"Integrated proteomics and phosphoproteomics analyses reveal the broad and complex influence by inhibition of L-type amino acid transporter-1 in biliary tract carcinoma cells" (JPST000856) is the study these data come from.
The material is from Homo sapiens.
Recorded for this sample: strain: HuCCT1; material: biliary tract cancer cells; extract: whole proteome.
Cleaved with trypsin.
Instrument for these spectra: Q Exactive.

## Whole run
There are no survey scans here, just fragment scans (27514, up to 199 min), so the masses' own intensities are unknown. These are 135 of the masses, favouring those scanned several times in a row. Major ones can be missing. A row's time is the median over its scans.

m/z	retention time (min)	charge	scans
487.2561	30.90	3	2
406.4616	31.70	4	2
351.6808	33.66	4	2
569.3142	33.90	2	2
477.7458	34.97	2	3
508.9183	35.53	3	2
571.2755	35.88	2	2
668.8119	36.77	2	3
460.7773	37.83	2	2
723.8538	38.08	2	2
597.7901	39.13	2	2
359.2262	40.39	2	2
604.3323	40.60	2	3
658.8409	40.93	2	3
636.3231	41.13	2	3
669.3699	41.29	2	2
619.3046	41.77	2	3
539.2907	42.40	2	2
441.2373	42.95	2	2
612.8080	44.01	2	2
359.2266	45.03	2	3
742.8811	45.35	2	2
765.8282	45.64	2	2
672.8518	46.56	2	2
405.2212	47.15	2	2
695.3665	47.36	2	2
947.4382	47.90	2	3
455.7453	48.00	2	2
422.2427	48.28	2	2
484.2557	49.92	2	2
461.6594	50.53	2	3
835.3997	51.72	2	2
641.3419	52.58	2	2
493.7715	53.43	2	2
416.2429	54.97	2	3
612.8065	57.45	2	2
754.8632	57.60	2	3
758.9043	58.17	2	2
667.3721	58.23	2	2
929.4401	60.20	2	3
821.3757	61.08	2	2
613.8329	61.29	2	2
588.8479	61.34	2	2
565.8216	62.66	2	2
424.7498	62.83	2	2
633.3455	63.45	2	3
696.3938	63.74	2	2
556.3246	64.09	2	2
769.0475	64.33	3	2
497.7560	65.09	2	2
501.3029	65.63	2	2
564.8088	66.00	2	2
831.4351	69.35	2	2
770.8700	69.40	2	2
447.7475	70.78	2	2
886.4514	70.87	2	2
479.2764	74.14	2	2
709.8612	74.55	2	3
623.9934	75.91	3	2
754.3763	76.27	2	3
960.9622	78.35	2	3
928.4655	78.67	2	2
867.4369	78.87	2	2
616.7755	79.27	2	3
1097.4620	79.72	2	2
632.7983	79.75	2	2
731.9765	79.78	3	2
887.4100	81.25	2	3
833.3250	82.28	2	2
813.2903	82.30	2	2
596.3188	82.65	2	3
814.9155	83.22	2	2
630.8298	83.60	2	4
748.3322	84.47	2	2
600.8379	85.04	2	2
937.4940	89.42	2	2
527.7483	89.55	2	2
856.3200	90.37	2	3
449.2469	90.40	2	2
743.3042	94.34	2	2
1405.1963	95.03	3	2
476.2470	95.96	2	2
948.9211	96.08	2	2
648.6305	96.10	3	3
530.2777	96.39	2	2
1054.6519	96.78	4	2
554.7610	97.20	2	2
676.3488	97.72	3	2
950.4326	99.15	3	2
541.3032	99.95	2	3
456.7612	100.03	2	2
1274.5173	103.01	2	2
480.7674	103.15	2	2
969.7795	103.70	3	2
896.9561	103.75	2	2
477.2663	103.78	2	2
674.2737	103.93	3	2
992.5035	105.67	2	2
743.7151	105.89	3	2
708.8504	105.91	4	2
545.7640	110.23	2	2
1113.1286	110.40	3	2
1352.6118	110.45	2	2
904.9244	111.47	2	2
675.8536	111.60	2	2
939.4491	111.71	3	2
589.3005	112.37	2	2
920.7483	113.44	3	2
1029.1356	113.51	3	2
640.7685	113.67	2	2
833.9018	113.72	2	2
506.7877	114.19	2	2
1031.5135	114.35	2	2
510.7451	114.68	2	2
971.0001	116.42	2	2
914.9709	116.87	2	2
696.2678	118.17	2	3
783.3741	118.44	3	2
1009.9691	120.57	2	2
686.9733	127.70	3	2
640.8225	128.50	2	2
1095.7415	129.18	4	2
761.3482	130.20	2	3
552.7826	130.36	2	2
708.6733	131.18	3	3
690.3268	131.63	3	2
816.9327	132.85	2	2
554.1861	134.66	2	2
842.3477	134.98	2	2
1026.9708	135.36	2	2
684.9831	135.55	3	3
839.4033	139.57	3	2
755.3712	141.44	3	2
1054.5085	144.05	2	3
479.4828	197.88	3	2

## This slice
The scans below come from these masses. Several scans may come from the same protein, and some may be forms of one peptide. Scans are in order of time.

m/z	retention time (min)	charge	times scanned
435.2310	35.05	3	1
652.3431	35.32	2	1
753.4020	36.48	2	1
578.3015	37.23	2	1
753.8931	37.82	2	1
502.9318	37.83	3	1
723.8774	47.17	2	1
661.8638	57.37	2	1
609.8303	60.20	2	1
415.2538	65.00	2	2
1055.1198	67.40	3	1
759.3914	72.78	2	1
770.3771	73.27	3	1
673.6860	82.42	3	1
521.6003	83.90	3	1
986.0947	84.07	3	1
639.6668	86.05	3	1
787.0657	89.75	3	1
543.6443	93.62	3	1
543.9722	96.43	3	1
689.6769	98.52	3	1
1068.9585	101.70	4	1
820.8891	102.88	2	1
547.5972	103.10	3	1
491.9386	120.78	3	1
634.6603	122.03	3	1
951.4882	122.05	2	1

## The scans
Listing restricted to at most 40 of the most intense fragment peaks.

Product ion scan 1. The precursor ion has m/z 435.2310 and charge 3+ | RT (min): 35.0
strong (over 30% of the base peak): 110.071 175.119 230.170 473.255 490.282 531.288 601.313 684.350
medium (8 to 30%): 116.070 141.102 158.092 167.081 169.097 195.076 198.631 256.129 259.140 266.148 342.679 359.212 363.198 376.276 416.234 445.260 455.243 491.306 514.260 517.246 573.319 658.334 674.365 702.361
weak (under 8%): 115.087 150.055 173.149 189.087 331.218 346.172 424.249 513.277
Top hit: [+229.1629]-EGGQTAPASTR (prob. 99%)
Fragment annotation:
175.119 → y1
363.198 → y3
531.288 → y5
266.148 → y5^2
359.212 → b1
416.234 → b2
473.255 → b3
601.313 → b4
702.361 → b5
158.092 → y1-NH3
259.140 → y2-NH3
346.172 → y3-NH3
513.277 → y5-H2O
514.260 → y5-NH3
455.243 → b3-H2O
684.350 → b5-H2O
331.218 → a1
445.260 → a3
573.319 → a4
674.365 → a5
141.102 → int(AP-CO)
169.097 → int(AP)
189.087 → int(ST)
256.129 → int(PAS)
230.170 → cleaved tag

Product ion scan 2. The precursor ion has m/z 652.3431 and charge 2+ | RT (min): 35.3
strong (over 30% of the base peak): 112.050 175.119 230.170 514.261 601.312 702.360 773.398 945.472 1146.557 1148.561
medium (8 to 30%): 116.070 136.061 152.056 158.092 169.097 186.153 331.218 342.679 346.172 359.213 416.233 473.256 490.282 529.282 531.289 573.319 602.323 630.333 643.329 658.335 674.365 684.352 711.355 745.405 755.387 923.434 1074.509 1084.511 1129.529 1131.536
Same neutral mass as scan 1, in a different charge state and at about the same time. Recurring here: scan 1's b1, b2, b3, b4, b5, y1 and y5.
Top hit: [+229.1629]-EGGQTAPASTR (prob. 99%)
Fragment annotation:
175.119 → y1
531.289 → y5
602.323 → y6
945.472 → y10
359.213 → b1
416.233 → b2
473.256 → b3
601.312 → b4
702.360 → b5
773.398 → b6
158.092 → y1-NH3
346.172 → y3-NH3
514.261 → y5-NH3
684.352 → b5-H2O
755.387 → b6-H2O
331.218 → a1
573.319 → a4
674.365 → a5
745.405 → a6
169.097 → int(AP)
230.170 → cleaved tag

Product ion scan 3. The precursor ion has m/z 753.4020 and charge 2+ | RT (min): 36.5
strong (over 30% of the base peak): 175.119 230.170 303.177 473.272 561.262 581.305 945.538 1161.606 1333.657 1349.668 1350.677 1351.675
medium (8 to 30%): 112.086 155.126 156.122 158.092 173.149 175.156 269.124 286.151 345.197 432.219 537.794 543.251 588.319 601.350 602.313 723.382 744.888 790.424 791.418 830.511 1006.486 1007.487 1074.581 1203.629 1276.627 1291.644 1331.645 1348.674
Top hit: [+229.1629]-DK[+229.1629]QDEEQR (prob. 99%)
Fragment annotation:
175.119 → y1
303.177 → y2
432.219 → y3
561.262 → y4
1161.606 → y7
581.305 → y7^2
345.197 → b1
830.511 → b3
945.538 → b4
473.272 → b4^2
1074.581 → b5
537.794 → b5^2
1203.629 → b6
602.313 → b6^2
158.092 → y1-NH3
286.151 → y2-NH3
543.251 → y4-H2O
744.888 → precursor-NH3^2
601.350 → int(K[+229.1629]QD)
112.086 → imm(R-NH3)
230.170 → cleaved tag

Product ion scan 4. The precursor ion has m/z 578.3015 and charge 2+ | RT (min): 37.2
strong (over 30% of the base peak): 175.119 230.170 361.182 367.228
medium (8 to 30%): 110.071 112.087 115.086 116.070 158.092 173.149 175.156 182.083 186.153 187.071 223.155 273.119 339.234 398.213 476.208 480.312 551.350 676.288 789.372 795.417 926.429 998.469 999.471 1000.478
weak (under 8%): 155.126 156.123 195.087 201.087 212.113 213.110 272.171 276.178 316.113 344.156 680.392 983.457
Top hit: [+229.1629]-HIAEDADR (prob. 99%)
Fragment annotation:
175.119 → y1
361.182 → y3
476.208 → y4
676.288 → y6
789.372 → y7
367.228 → b1
480.312 → b2
551.350 → b3
680.392 → b4
795.417 → b5
398.213 → b5^2
158.092 → y1-NH3
273.119 → y2-NH3
344.156 → y3-NH3
339.234 → a1
187.071 → int(DA)
201.087 → int(AE)
316.113 → int(AED)
110.071 → imm(H)
112.087 → imm(R-NH3)
230.170 → cleaved tag

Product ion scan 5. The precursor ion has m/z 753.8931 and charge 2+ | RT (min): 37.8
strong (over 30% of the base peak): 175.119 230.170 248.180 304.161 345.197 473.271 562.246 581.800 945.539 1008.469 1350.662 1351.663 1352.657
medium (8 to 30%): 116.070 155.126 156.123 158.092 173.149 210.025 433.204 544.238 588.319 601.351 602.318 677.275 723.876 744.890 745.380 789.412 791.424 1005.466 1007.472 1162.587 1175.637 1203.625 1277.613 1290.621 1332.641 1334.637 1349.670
Relative to scan 3, the neutral mass is about 0.98 Da heavier. Recurring here: scan 3's b1, b4, b4^2, b6, b6^2 and y1. Shifted by that mass, divided by the ion's charge: scan 3's y2 to 304.161, y3 to 433.204, y4 to 562.246, y7 to 1162.587, y7^2 to 581.800.
Top hit: [+229.1629]-DK[+229.1629]QDEEQ[+0.9840]R (prob. 99%)
Fragment annotation:
175.119 → y1
304.161 → y2
433.204 → y3
562.246 → y4
677.275 → y5
1162.587 → y7
581.800 → y7^2
345.197 → b1
945.539 → b4
473.271 → b4^2
1203.625 → b6
602.318 → b6^2
158.092 → y1-NH3
544.238 → y4-H2O
1175.637 → a6
744.890 → precursor-H2O^2
745.380 → precursor-NH3^2
601.351 → int(K[+229.1629]QD)
230.170 → cleaved tag

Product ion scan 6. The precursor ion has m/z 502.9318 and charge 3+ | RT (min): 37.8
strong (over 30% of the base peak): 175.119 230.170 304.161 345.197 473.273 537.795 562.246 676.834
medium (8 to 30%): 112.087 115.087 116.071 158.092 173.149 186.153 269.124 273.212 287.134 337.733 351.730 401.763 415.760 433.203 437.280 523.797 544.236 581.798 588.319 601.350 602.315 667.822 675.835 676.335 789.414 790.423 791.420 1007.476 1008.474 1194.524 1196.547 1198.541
The same neutral mass as scan 5, in a different charge state and at about the same time. Recurring here: scan 5's b1, b4^2, b6^2, y1, y2, y3, y4 and y7^2.
Top hit: [+229.1629]-DK[+229.1629]QDEEQ[+0.9840]R (prob. 99%)
Fragment annotation:
175.119 → y1
304.161 → y2
433.203 → y3
562.246 → y4
581.798 → y7^2
345.197 → b1
351.730 → b2^2
415.760 → b3^2
473.273 → b4^2
537.795 → b5^2
602.315 → b6^2
158.092 → y1-NH3
287.134 → y2-NH3
544.236 → y4-H2O
601.350 → int(K[+229.1629]QD)
112.087 → imm(R-NH3)
230.170 → cleaved tag

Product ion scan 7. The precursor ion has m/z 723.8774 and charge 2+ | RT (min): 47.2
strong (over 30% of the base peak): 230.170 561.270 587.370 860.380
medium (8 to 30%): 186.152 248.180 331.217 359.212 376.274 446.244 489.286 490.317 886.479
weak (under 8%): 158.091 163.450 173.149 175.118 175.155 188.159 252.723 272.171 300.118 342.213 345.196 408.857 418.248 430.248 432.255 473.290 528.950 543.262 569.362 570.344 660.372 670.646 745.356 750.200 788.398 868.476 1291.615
Top hit: [+229.1629]-ESDPSDPNK[+229.1629] (prob. 99%)
Fragment annotation:
376.274 → y1
490.317 → y2
587.370 → y3
886.479 → y6
359.212 → b1
446.244 → b2
561.270 → b3
745.356 → b5
860.380 → b6
473.290 → y2-NH3
569.362 → y3-H2O
570.344 → y3-NH3
868.476 → y6-H2O
543.262 → b3-H2O
331.217 → a1
418.248 → a2
300.118 → int(SDP)
230.170 → cleaved tag

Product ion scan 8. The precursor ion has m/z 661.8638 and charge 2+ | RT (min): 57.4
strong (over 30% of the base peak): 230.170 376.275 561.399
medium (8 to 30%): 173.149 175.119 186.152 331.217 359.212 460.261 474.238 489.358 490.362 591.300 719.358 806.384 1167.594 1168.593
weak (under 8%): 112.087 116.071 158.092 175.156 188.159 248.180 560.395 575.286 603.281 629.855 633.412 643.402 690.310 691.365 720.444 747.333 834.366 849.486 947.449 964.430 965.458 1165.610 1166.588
Top hit: [+229.1629]-EDESGSLK[+229.1629] (prob. 99%)
Fragment annotation:
376.275 → y1
489.358 → y2
633.412 → y4
720.444 → y5
849.486 → y6
359.212 → b1
474.238 → b2
603.281 → b3
690.310 → b4
747.333 → b5
834.366 → b6
947.449 → b7
331.217 → a1
575.286 → a3
230.170 → cleaved tag

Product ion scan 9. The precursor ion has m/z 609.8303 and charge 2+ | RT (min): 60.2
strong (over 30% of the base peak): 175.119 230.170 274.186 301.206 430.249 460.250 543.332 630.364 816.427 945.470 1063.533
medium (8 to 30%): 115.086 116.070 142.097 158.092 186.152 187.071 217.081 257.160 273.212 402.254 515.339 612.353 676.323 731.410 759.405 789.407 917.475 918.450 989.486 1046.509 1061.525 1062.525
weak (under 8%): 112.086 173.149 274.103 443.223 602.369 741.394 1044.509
Top hit: [+229.1629]-AELSEGQ[+0.9840]VR (prob. 99%)
Fragment annotation:
175.119 → y1
274.186 → y2
460.250 → y4
676.323 → y6
789.407 → y7
918.450 → y8
301.206 → b1
430.249 → b2
543.332 → b3
630.364 → b4
759.405 → b5
816.427 → b6
945.470 → b7
158.092 → y1-NH3
257.160 → y2-NH3
443.223 → y4-NH3
612.353 → b4-H2O
741.394 → b5-H2O
273.212 → a1
402.254 → a2
515.339 → a3
602.369 → a4
731.410 → a5
917.475 → a7
187.071 → int(EG)
217.081 → int(SE)
274.103 → int(SEG)
112.086 → imm(R-NH3)
230.170 → cleaved tag

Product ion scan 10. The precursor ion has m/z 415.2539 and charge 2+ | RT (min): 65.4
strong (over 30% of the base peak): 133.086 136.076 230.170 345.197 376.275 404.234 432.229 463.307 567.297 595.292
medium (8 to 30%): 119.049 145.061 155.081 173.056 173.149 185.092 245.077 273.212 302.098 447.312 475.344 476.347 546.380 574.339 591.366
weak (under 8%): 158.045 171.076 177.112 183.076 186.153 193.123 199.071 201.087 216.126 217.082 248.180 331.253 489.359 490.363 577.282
Top hit: no reliable match

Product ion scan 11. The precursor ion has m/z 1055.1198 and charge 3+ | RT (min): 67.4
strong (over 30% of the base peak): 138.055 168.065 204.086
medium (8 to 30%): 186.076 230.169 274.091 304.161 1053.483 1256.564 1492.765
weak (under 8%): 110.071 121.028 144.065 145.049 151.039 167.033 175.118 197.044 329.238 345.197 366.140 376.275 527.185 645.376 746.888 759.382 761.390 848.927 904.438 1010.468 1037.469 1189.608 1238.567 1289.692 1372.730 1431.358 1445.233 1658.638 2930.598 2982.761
Top hit: no confident match

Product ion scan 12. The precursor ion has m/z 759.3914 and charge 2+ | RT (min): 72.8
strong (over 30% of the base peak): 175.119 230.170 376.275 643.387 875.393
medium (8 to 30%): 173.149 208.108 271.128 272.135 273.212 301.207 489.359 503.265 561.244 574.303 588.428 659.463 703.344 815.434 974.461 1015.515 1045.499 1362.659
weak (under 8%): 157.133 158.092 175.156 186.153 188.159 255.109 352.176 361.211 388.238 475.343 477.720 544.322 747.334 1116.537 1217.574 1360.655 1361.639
Top hit: [+229.1629]-ASDAEGDVAALNR (prob. 99%)
Fragment annotation:
175.119 → y1
544.322 → y5
643.387 → y6
815.434 → y8
1015.515 → y10
1217.574 → y12
301.207 → b1
388.238 → b2
503.265 → b3
574.303 → b4
703.344 → b5
875.393 → b7
974.461 → b8
1045.499 → b9
1116.537 → b10
158.092 → y1-NH3
272.135 → y2-NH3
273.212 → a1
230.170 → cleaved tag

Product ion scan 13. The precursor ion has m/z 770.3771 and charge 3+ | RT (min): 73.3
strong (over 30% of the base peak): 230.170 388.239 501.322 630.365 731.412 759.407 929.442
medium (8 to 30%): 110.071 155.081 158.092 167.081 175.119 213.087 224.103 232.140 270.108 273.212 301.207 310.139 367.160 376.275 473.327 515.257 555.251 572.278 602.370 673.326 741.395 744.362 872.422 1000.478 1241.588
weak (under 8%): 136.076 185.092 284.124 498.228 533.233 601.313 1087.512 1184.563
Top hit: [+229.1629]-ASLEEPPDGPSAGQATGPGEGR (prob. 99%)
Fragment annotation:
175.119 → y1
232.140 → y2
515.257 → y5
572.278 → y6
673.326 → y7
744.362 → y8
872.422 → y9
929.442 → y10
1000.478 → y11
1087.512 → y12
1184.563 → y13
1241.588 → y14
301.207 → b1
388.239 → b2
501.322 → b3
630.365 → b4
759.407 → b5
158.092 → y1-NH3
498.228 → y5-NH3
555.251 → y6-NH3
741.395 → b5-H2O
273.212 → a1
473.327 → a3
602.370 → a4
731.412 → a5
155.081 → int(GP)
167.081 → int(PS-H2O)
185.092 → int(PS)
213.087 → int(PD)
270.108 → int(PDG)
284.124 → int(PGE)
310.139 → int(PPD)
367.160 → int(PPDG)
230.170 → cleaved tag

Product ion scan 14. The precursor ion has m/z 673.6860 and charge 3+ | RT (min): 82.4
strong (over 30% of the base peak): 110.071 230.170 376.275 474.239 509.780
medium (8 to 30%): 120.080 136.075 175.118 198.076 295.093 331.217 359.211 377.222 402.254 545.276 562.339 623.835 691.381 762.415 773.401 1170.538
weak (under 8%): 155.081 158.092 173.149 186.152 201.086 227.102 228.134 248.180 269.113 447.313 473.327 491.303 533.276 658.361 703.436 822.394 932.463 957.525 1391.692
Top hit: [+229.1629]-EN[+0.9840]AIDRAEQAEADK[+229.1629] (prob. 50%); else [+229.1629]-EN[+0.9840]ALDRAEQAEADK[+229.1629] (prob. 50%)
Leucine and isoleucine cannot be told apart here.
Fragment annotation (first sequence):
376.275 → y1
491.303 → y2
562.339 → y3
691.381 → y4
762.415 → y5
623.835 → y9^2
359.211 → b1
474.239 → b2
545.276 → b3
658.361 → b4
822.394 → b13^2
331.217 → a1
201.086 → int(AE)
230.170 → cleaved tag

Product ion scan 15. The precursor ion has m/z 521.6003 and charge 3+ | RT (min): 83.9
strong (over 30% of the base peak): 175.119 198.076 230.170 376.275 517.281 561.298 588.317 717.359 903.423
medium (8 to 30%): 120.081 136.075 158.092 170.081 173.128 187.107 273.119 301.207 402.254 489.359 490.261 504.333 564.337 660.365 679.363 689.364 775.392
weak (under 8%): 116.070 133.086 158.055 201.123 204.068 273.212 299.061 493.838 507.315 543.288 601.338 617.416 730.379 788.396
Top hit: [+229.1629]-ATDAEADVASLN[+0.9840]R (prob. 99%)
Fragment annotation:
175.119 → y1
490.261 → y4
561.298 → y5
660.365 → y6
775.392 → y7
301.207 → b1
402.254 → b2
517.281 → b3
588.317 → b4
717.359 → b5
788.396 → b6
903.423 → b7
158.092 → y1-NH3
273.119 → y2-NH3
543.288 → y5-H2O
273.212 → a1
689.364 → a5
173.128 → int(SL-CO)
201.123 → int(SL)
230.170 → cleaved tag

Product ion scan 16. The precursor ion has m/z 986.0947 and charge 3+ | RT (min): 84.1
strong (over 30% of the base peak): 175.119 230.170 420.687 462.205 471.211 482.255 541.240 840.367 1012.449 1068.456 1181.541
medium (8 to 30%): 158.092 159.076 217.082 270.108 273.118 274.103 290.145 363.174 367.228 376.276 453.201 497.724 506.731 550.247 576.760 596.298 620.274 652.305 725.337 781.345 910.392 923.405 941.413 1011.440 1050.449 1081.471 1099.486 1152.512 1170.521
Top hit: [+229.1629]-HDNEDTASASEGSNMIGTEETNFDR (prob. 99%)
Fragment annotation:
175.119 → y1
290.145 → y2
652.305 → y5
781.345 → y6
910.392 → y7
1011.440 → y8
1068.456 → y9
1181.541 → y10
367.228 → b1
482.255 → b2
596.298 → b3
725.337 → b4
363.174 → b4^2
840.367 → b5
420.687 → b5^2
941.413 → b6
471.211 → b6^2
1012.449 → b7
506.731 → b7^2
1099.486 → b8
550.247 → b8^2
1170.521 → b9
158.092 → y1-NH3
273.118 → y2-NH3
1050.449 → y9-H2O
923.405 → b6-H2O
462.205 → b6-H2O^2
497.724 → b7-H2O^2
1081.471 → b8-H2O
541.240 → b8-H2O^2
1152.512 → b9-H2O
576.760 → b9-H2O^2
620.274 → b10-H2O^2
159.076 → int(AS)
217.082 → int(DT)
274.103 → int(SEG)
230.170 → cleaved tag

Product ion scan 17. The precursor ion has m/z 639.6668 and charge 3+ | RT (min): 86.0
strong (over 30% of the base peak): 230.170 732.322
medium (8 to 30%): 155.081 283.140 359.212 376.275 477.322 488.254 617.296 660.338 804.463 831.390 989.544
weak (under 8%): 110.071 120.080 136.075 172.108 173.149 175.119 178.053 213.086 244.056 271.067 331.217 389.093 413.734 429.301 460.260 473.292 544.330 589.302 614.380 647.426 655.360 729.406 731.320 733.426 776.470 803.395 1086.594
Top hit: [+229.1629]-EEEDVPGQAK[+229.1629]DEL (prob. 99%)
Fragment annotation:
733.426 → y4
804.463 → y5
989.544 → y7
1086.594 → y8
359.212 → b1
488.254 → b2
617.296 → b3
732.322 → b4
831.390 → b5
331.217 → a1
460.260 → a2
589.302 → a3
803.395 → a5
155.081 → int(PG)
283.140 → int(PGQ)
429.301 → int(AK[+229.1629])
473.292 → int(K[+229.1629]D)
544.330 → int(AK[+229.1629]D)
614.380 → int(GQAK[+229.1629])
230.170 → cleaved tag

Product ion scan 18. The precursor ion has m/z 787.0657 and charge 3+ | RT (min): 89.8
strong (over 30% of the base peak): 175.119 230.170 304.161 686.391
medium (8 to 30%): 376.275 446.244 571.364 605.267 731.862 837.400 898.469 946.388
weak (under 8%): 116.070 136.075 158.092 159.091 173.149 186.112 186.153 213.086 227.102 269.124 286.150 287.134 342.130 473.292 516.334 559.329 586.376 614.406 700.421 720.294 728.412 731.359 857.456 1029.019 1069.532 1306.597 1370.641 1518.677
Top hit: [+229.1629]-IK[+100.0160]DPDASK[+229.1629]PEDWDER (prob. 90%)
Fragment annotation:
175.119 → y1
304.161 → y2
605.267 → y4
720.294 → y5
946.388 → y7
731.359 → y10^2
837.400 → y12^2
571.364 → b2
686.391 → b3
898.469 → b5
158.092 → y1-NH3
286.150 → y2-H2O
287.134 → y2-NH3
213.086 → int(DP)
227.102 → int(PE)
342.130 → int(PED)
516.334 → int(ASK[+229.1629])
728.412 → int(PDASK[+229.1629])
159.091 → imm(W)
230.170 → cleaved tag
731.862 → y10^2 M+1

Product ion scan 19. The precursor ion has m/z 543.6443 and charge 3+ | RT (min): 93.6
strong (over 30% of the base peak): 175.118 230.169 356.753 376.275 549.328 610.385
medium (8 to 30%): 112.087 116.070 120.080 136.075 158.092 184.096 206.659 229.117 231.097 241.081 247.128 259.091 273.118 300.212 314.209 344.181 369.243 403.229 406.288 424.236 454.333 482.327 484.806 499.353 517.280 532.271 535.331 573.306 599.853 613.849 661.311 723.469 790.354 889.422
Top hit: [+229.1629]-RIQLVEEELDR (prob. 99%)
Fragment annotation:
175.118 → y1
403.229 → y3
532.271 → y4
661.311 → y5
790.354 → y6
889.422 → y7
499.353 → b2
314.209 → b3^2
484.806 → b6^2
549.328 → b7^2
613.849 → b8^2
158.092 → y1-NH3
273.118 → y2-NH3
482.327 → b2-NH3
610.385 → b3-NH3
723.469 → b4-NH3
229.117 → int(VE)
231.097 → int(EE-CO)
241.081 → int(EE-H2O)
259.091 → int(EE)
112.087 → imm(R-NH3)
230.169 → cleaved tag

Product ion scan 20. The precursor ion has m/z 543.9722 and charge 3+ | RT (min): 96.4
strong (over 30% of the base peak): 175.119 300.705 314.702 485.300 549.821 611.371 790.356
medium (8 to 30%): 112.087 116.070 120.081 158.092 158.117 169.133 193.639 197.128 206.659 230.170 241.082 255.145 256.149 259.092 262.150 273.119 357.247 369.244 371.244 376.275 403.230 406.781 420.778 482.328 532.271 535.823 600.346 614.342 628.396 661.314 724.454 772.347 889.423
Relative to scan 19, the neutral mass is about 0.98 Da heavier. Shared peaks include scan 19's y1, y3, y4, y5, y6 and y7. Shifted by that mass, divided by the ion's charge: that scan's b3^2 to 314.702, b6^2 to 485.300, b7^2 to 549.821, b8^2 to 614.342.
Top hit: [+229.1629]-RIQ[+0.9840]LVEEELDR (prob. 95%)
Fragment annotation:
175.119 → y1
403.230 → y3
532.271 → y4
661.314 → y5
790.356 → y6
889.423 → y7
193.639 → b1^2
628.396 → b3
314.702 → b3^2
371.244 → b4^2
420.778 → b5^2
485.300 → b6^2
549.821 → b7^2
614.342 → b8^2
158.092 → y1-NH3
273.119 → y2-NH3
772.347 → y6-H2O
482.328 → b2-NH3
611.371 → b3-NH3
724.454 → b4-NH3
241.082 → int(EE-H2O)
259.092 → int(EE)
112.087 → imm(R-NH3)
230.170 → cleaved tag

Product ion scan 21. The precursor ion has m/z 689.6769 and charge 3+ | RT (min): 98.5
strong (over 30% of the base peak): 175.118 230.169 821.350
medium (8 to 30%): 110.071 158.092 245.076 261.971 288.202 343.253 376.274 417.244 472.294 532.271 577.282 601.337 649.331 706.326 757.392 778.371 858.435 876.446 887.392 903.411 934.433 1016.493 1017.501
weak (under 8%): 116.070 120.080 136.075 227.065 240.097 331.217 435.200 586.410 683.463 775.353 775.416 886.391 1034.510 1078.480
Top hit: [+229.1629]-LEESSTIGQDQ[+0.9840]TLMER (prob. 98%)
Fragment annotation:
175.118 → y1
435.200 → y3
649.331 → y5
778.371 → y6
1078.480 → y9
343.253 → b1
472.294 → b2
601.337 → b3
876.446 → b6
158.092 → y1-NH3
757.392 → b5-H2O
858.435 → b6-H2O
230.169 → cleaved tag

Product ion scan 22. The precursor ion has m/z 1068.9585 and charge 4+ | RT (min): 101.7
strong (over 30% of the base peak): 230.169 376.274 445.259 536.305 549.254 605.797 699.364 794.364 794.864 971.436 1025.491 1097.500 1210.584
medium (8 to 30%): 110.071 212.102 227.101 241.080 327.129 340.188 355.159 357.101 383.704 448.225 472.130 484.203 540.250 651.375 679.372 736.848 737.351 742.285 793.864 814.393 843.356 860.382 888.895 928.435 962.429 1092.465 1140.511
Top hit: [+229.1629]-GSAPHSESDLPEQEEEILGS[+79.9663]DDDEQEDPNDYC[+57.0215]K[+229.1629] (prob. 90%)
Fragment annotation:
376.274 → y1
536.305 → y2
699.364 → y3
814.393 → y4
928.435 → y5
1025.491 → y6
1140.511 → y7
445.259 → b3
679.372 → b5
340.188 → b5^2
383.704 → b6^2
448.225 → b7^2
1097.500 → b9
549.254 → b9^2
1210.584 → b10
605.797 → b10^2
540.250 → b9-H2O^2
651.375 → a5
212.102 → int(PN)
227.101 → int(PE)
327.129 → int(DPN)
355.159 → int(PEQ)
484.203 → int(PEQE)
742.285 → int(PEQEEE)
110.071 → imm(H)
230.169 → cleaved tag

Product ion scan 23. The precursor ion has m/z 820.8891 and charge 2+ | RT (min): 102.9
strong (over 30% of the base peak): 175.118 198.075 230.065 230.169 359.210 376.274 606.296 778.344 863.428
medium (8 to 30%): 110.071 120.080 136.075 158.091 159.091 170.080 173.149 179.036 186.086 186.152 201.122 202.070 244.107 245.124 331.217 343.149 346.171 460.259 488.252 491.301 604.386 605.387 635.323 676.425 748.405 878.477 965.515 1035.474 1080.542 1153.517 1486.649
Top hit: [+229.1629]-EQ[+0.9840]FLDGDGWTSR (prob. 99%)
Fragment annotation:
175.118 → y1
606.296 → y5
778.344 → y7
1153.517 → y10
359.210 → b1
488.252 → b2
635.323 → b3
748.405 → b4
863.428 → b5
1035.474 → b7
158.091 → y1-NH3
245.124 → y2-NH3
346.171 → y3-NH3
331.217 → a1
460.259 → a2
244.107 → int(GW)
120.080 → imm(F)
159.091 → imm(W)
230.169 → cleaved tag

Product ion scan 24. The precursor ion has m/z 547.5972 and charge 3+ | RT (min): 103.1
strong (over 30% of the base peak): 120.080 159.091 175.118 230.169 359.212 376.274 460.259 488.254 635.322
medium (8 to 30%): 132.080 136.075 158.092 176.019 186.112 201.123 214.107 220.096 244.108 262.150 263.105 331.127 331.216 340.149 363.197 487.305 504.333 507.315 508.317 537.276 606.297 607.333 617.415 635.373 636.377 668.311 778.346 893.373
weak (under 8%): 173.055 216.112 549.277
Same neutral mass as scan 23, at another charge and at about the same time. Recurring here: scan 23's b1, b2, b3, y1, y5 and y7.
Top hit: [+229.1629]-EQ[+0.9840]FLDGDGWTSR (prob. 99%)
Fragment annotation:
175.118 → y1
262.150 → y2
363.197 → y3
549.277 → y4
606.297 → y5
778.346 → y7
893.373 → y8
359.212 → b1
488.254 → b2
635.322 → b3
158.092 → y1-NH3
331.216 → a1
460.259 → a2
607.333 → a3
173.055 → int(DG)
216.112 → int(GW-CO)
244.108 → int(GW)
120.080 → imm(F)
159.091 → imm(W)
230.169 → cleaved tag

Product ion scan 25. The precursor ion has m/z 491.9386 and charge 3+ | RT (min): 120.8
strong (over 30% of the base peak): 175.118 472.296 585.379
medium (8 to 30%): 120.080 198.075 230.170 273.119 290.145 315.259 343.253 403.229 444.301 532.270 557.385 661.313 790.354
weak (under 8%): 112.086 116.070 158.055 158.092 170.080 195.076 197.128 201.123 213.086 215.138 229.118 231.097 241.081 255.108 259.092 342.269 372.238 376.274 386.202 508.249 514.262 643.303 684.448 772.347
Compared with scan 20, the neutral mass is about 156.10 Da lighter. The peaks in common include scan 20's y1, y3, y4, y5 and y6. Moved by the same mass: that scan's b3 to 472.296 (b2 here).
Top hit: [+229.1629]-IQ[+0.9840]LVEEELDR (prob. 99%)
Fragment annotation:
175.118 → y1
290.145 → y2
403.229 → y3
532.270 → y4
661.313 → y5
790.354 → y6
343.253 → b1
472.296 → b2
585.379 → b3
684.448 → b4
158.092 → y1-NH3
273.119 → y2-NH3
386.202 → y3-NH3
514.262 → y4-H2O
643.303 → y5-H2O
772.347 → y6-H2O
315.259 → a1
444.301 → a2
557.385 → a3
201.123 → int(VE-CO)
229.118 → int(VE)
231.097 → int(EE-CO)
241.081 → int(EE-H2O)
259.092 → int(EE)
112.086 → imm(R-NH3)
230.170 → cleaved tag

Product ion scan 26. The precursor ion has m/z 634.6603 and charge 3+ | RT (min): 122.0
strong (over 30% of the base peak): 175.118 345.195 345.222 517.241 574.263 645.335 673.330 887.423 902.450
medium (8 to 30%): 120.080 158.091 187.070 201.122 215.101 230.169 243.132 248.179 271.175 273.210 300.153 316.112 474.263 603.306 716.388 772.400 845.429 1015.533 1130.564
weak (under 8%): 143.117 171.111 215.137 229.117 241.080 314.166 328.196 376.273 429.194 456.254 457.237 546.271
Top hit: [+229.1629]-N[+0.9840]GDGVVDIGELQ[+0.9840]EGLR (prob. 99%)
Fragment annotation:
175.118 → y1
345.222 → y3
474.263 → y4
603.306 → y5
716.388 → y6
845.429 → y7
902.450 → y8
1015.533 → y9
1130.564 → y10
345.195 → b1
517.241 → b3
574.263 → b4
673.330 → b5
772.400 → b6
887.423 → b7
158.091 → y1-NH3
271.175 → y2-NH3
328.196 → y3-NH3
456.254 → y4-H2O
457.237 → y4-NH3
546.271 → a4
645.335 → a5
143.117 → int(IG-CO)
171.111 → int(IG)
187.070 → int(GE)
201.122 → int(DI-CO)
215.101 → int(VD)
215.137 → int(EL-CO)
229.117 → int(DI)
243.132 → int(EL)
300.153 → int(IGE)
314.166 → int(VVD)
316.112 → int(Q[+0.9840]EG)
429.194 → int(GELQ[+0.9840])
230.169 → cleaved tag

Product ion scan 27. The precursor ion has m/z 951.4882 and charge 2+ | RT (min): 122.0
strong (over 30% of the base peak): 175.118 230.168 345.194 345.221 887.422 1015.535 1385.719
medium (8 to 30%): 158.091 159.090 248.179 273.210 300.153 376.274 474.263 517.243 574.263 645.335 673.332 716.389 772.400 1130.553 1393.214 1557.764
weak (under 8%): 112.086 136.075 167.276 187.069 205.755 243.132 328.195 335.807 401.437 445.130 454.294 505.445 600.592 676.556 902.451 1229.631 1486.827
The same neutral mass as scan 26, at another charge and at about the same time. Recurring here: that scan's b7, y1, y3, y4, y6, y8, y9 and y10.
Top hit: [+229.1629]-N[+0.9840]GDGVVDIGELQ[+0.9840]EGLR (prob. 99%)
Fragment annotation:
175.118 → y1
345.221 → y3
474.263 → y4
716.389 → y6
902.451 → y8
1015.535 → y9
1130.553 → y10
1229.631 → y11
1385.719 → y13
345.194 → b1
517.243 → b3
574.263 → b4
673.332 → b5
772.400 → b6
887.422 → b7
158.091 → y1-NH3
328.195 → y3-NH3
645.335 → a5
187.069 → int(GE)
243.132 → int(EL)
300.153 → int(IGE)
112.086 → imm(R-NH3)
230.168 → cleaved tag

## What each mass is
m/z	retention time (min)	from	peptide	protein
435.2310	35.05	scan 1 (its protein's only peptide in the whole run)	[+229.1629]-EGGQTAPASTR	GSN (rests on one peptide)
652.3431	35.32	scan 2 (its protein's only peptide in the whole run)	[+229.1629]-EGGQTAPASTR	GSN (rests on one peptide)
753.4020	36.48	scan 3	[+229.1629]-DK[+229.1629]QDEEQR	CALR
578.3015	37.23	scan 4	[+229.1629]-HIAEDADR	TPM1
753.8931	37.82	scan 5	[+229.1629]-DK[+229.1629]QDEEQ[+0.9840]R	CALR
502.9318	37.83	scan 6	[+229.1629]-DK[+229.1629]QDEEQ[+0.9840]R	CALR
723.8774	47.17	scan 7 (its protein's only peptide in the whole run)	[+229.1629]-ESDPSDPNK[+229.1629]	SRPK2 (rests on one peptide)
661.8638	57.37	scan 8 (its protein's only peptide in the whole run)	[+229.1629]-EDESGSLK[+229.1629]	GTF2H2C (or a close relative) (rests on one peptide)
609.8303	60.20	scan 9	[+229.1629]-AELSEGQ[+0.9840]VR	a variant or close relative of TPM1
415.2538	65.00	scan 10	no label	-
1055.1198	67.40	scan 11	no label	-
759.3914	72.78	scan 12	[+229.1629]-ASDAEGDVAALNR	a variant or close relative of TPM1
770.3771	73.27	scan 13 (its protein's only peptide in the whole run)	[+229.1629]-ASLEEPPDGPSAGQATGPGEGR	PTDSS2 (rests on one peptide)
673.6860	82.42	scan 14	[+229.1629]-EN[+0.9840]AIDRAEQAEADK[+229.1629] (I or L uncertain)	TPM1 (or a close relative)
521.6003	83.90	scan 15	[+229.1629]-ATDAEADVASLN[+0.9840]R	TPM1 (or a close relative)
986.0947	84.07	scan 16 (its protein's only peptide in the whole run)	[+229.1629]-HDNEDTASASEGSNMIGTEETNFDR	VPS50 (rests on one peptide)
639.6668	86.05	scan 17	[+229.1629]-EEEDVPGQAK[+229.1629]DEL	CALR
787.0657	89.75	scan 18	[+229.1629]-IK[+100.0160]DPDASK[+229.1629]PEDWDER	CALR
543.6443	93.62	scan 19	[+229.1629]-RIQLVEEELDR	TPM1 (or a close relative)
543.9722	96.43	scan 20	[+229.1629]-RIQ[+0.9840]LVEEELDR	TPM1 (or a close relative)
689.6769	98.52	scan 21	[+229.1629]-LEESSTIGQDQ[+0.9840]TLMER	SRPK1
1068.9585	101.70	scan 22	[+229.1629]-GSAPHSESDLPEQEEEILGS[+79.9663]DDDEQEDPNDYC[+57.0215]K[+229.1629]	SRPK1
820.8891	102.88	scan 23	[+229.1629]-EQ[+0.9840]FLDGDGWTSR	CALR
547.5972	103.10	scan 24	[+229.1629]-EQ[+0.9840]FLDGDGWTSR	CALR
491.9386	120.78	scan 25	[+229.1629]-IQ[+0.9840]LVEEELDR	TPM1 (or a close relative)
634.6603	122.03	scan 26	[+229.1629]-N[+0.9840]GDGVVDIGELQ[+0.9840]EGLR	SLC25A24
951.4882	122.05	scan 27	[+229.1629]-N[+0.9840]GDGVVDIGELQ[+0.9840]EGLR	SLC25A24

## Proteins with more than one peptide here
- Scans 3, 5, 6, 17, 18, 23 and 24: 4 peptides of Calreticulin (CALR, P27797). These scans cover residues 25-36, 208-222, 359-366 and 405-417 of its 417 residues.
- Scans 4, 9, 12, 14, 15, 19, 20 and 25: 7 peptides of Tropomyosin alpha-1 chain (TPM1, P09493) or of its close relatives.
- Scans 21 and 22: 2 peptides of SRSF protein kinase 1 (SRPK1, Q96SB4). These scans cover residues 32-64 and 330-345 of its 655 residues.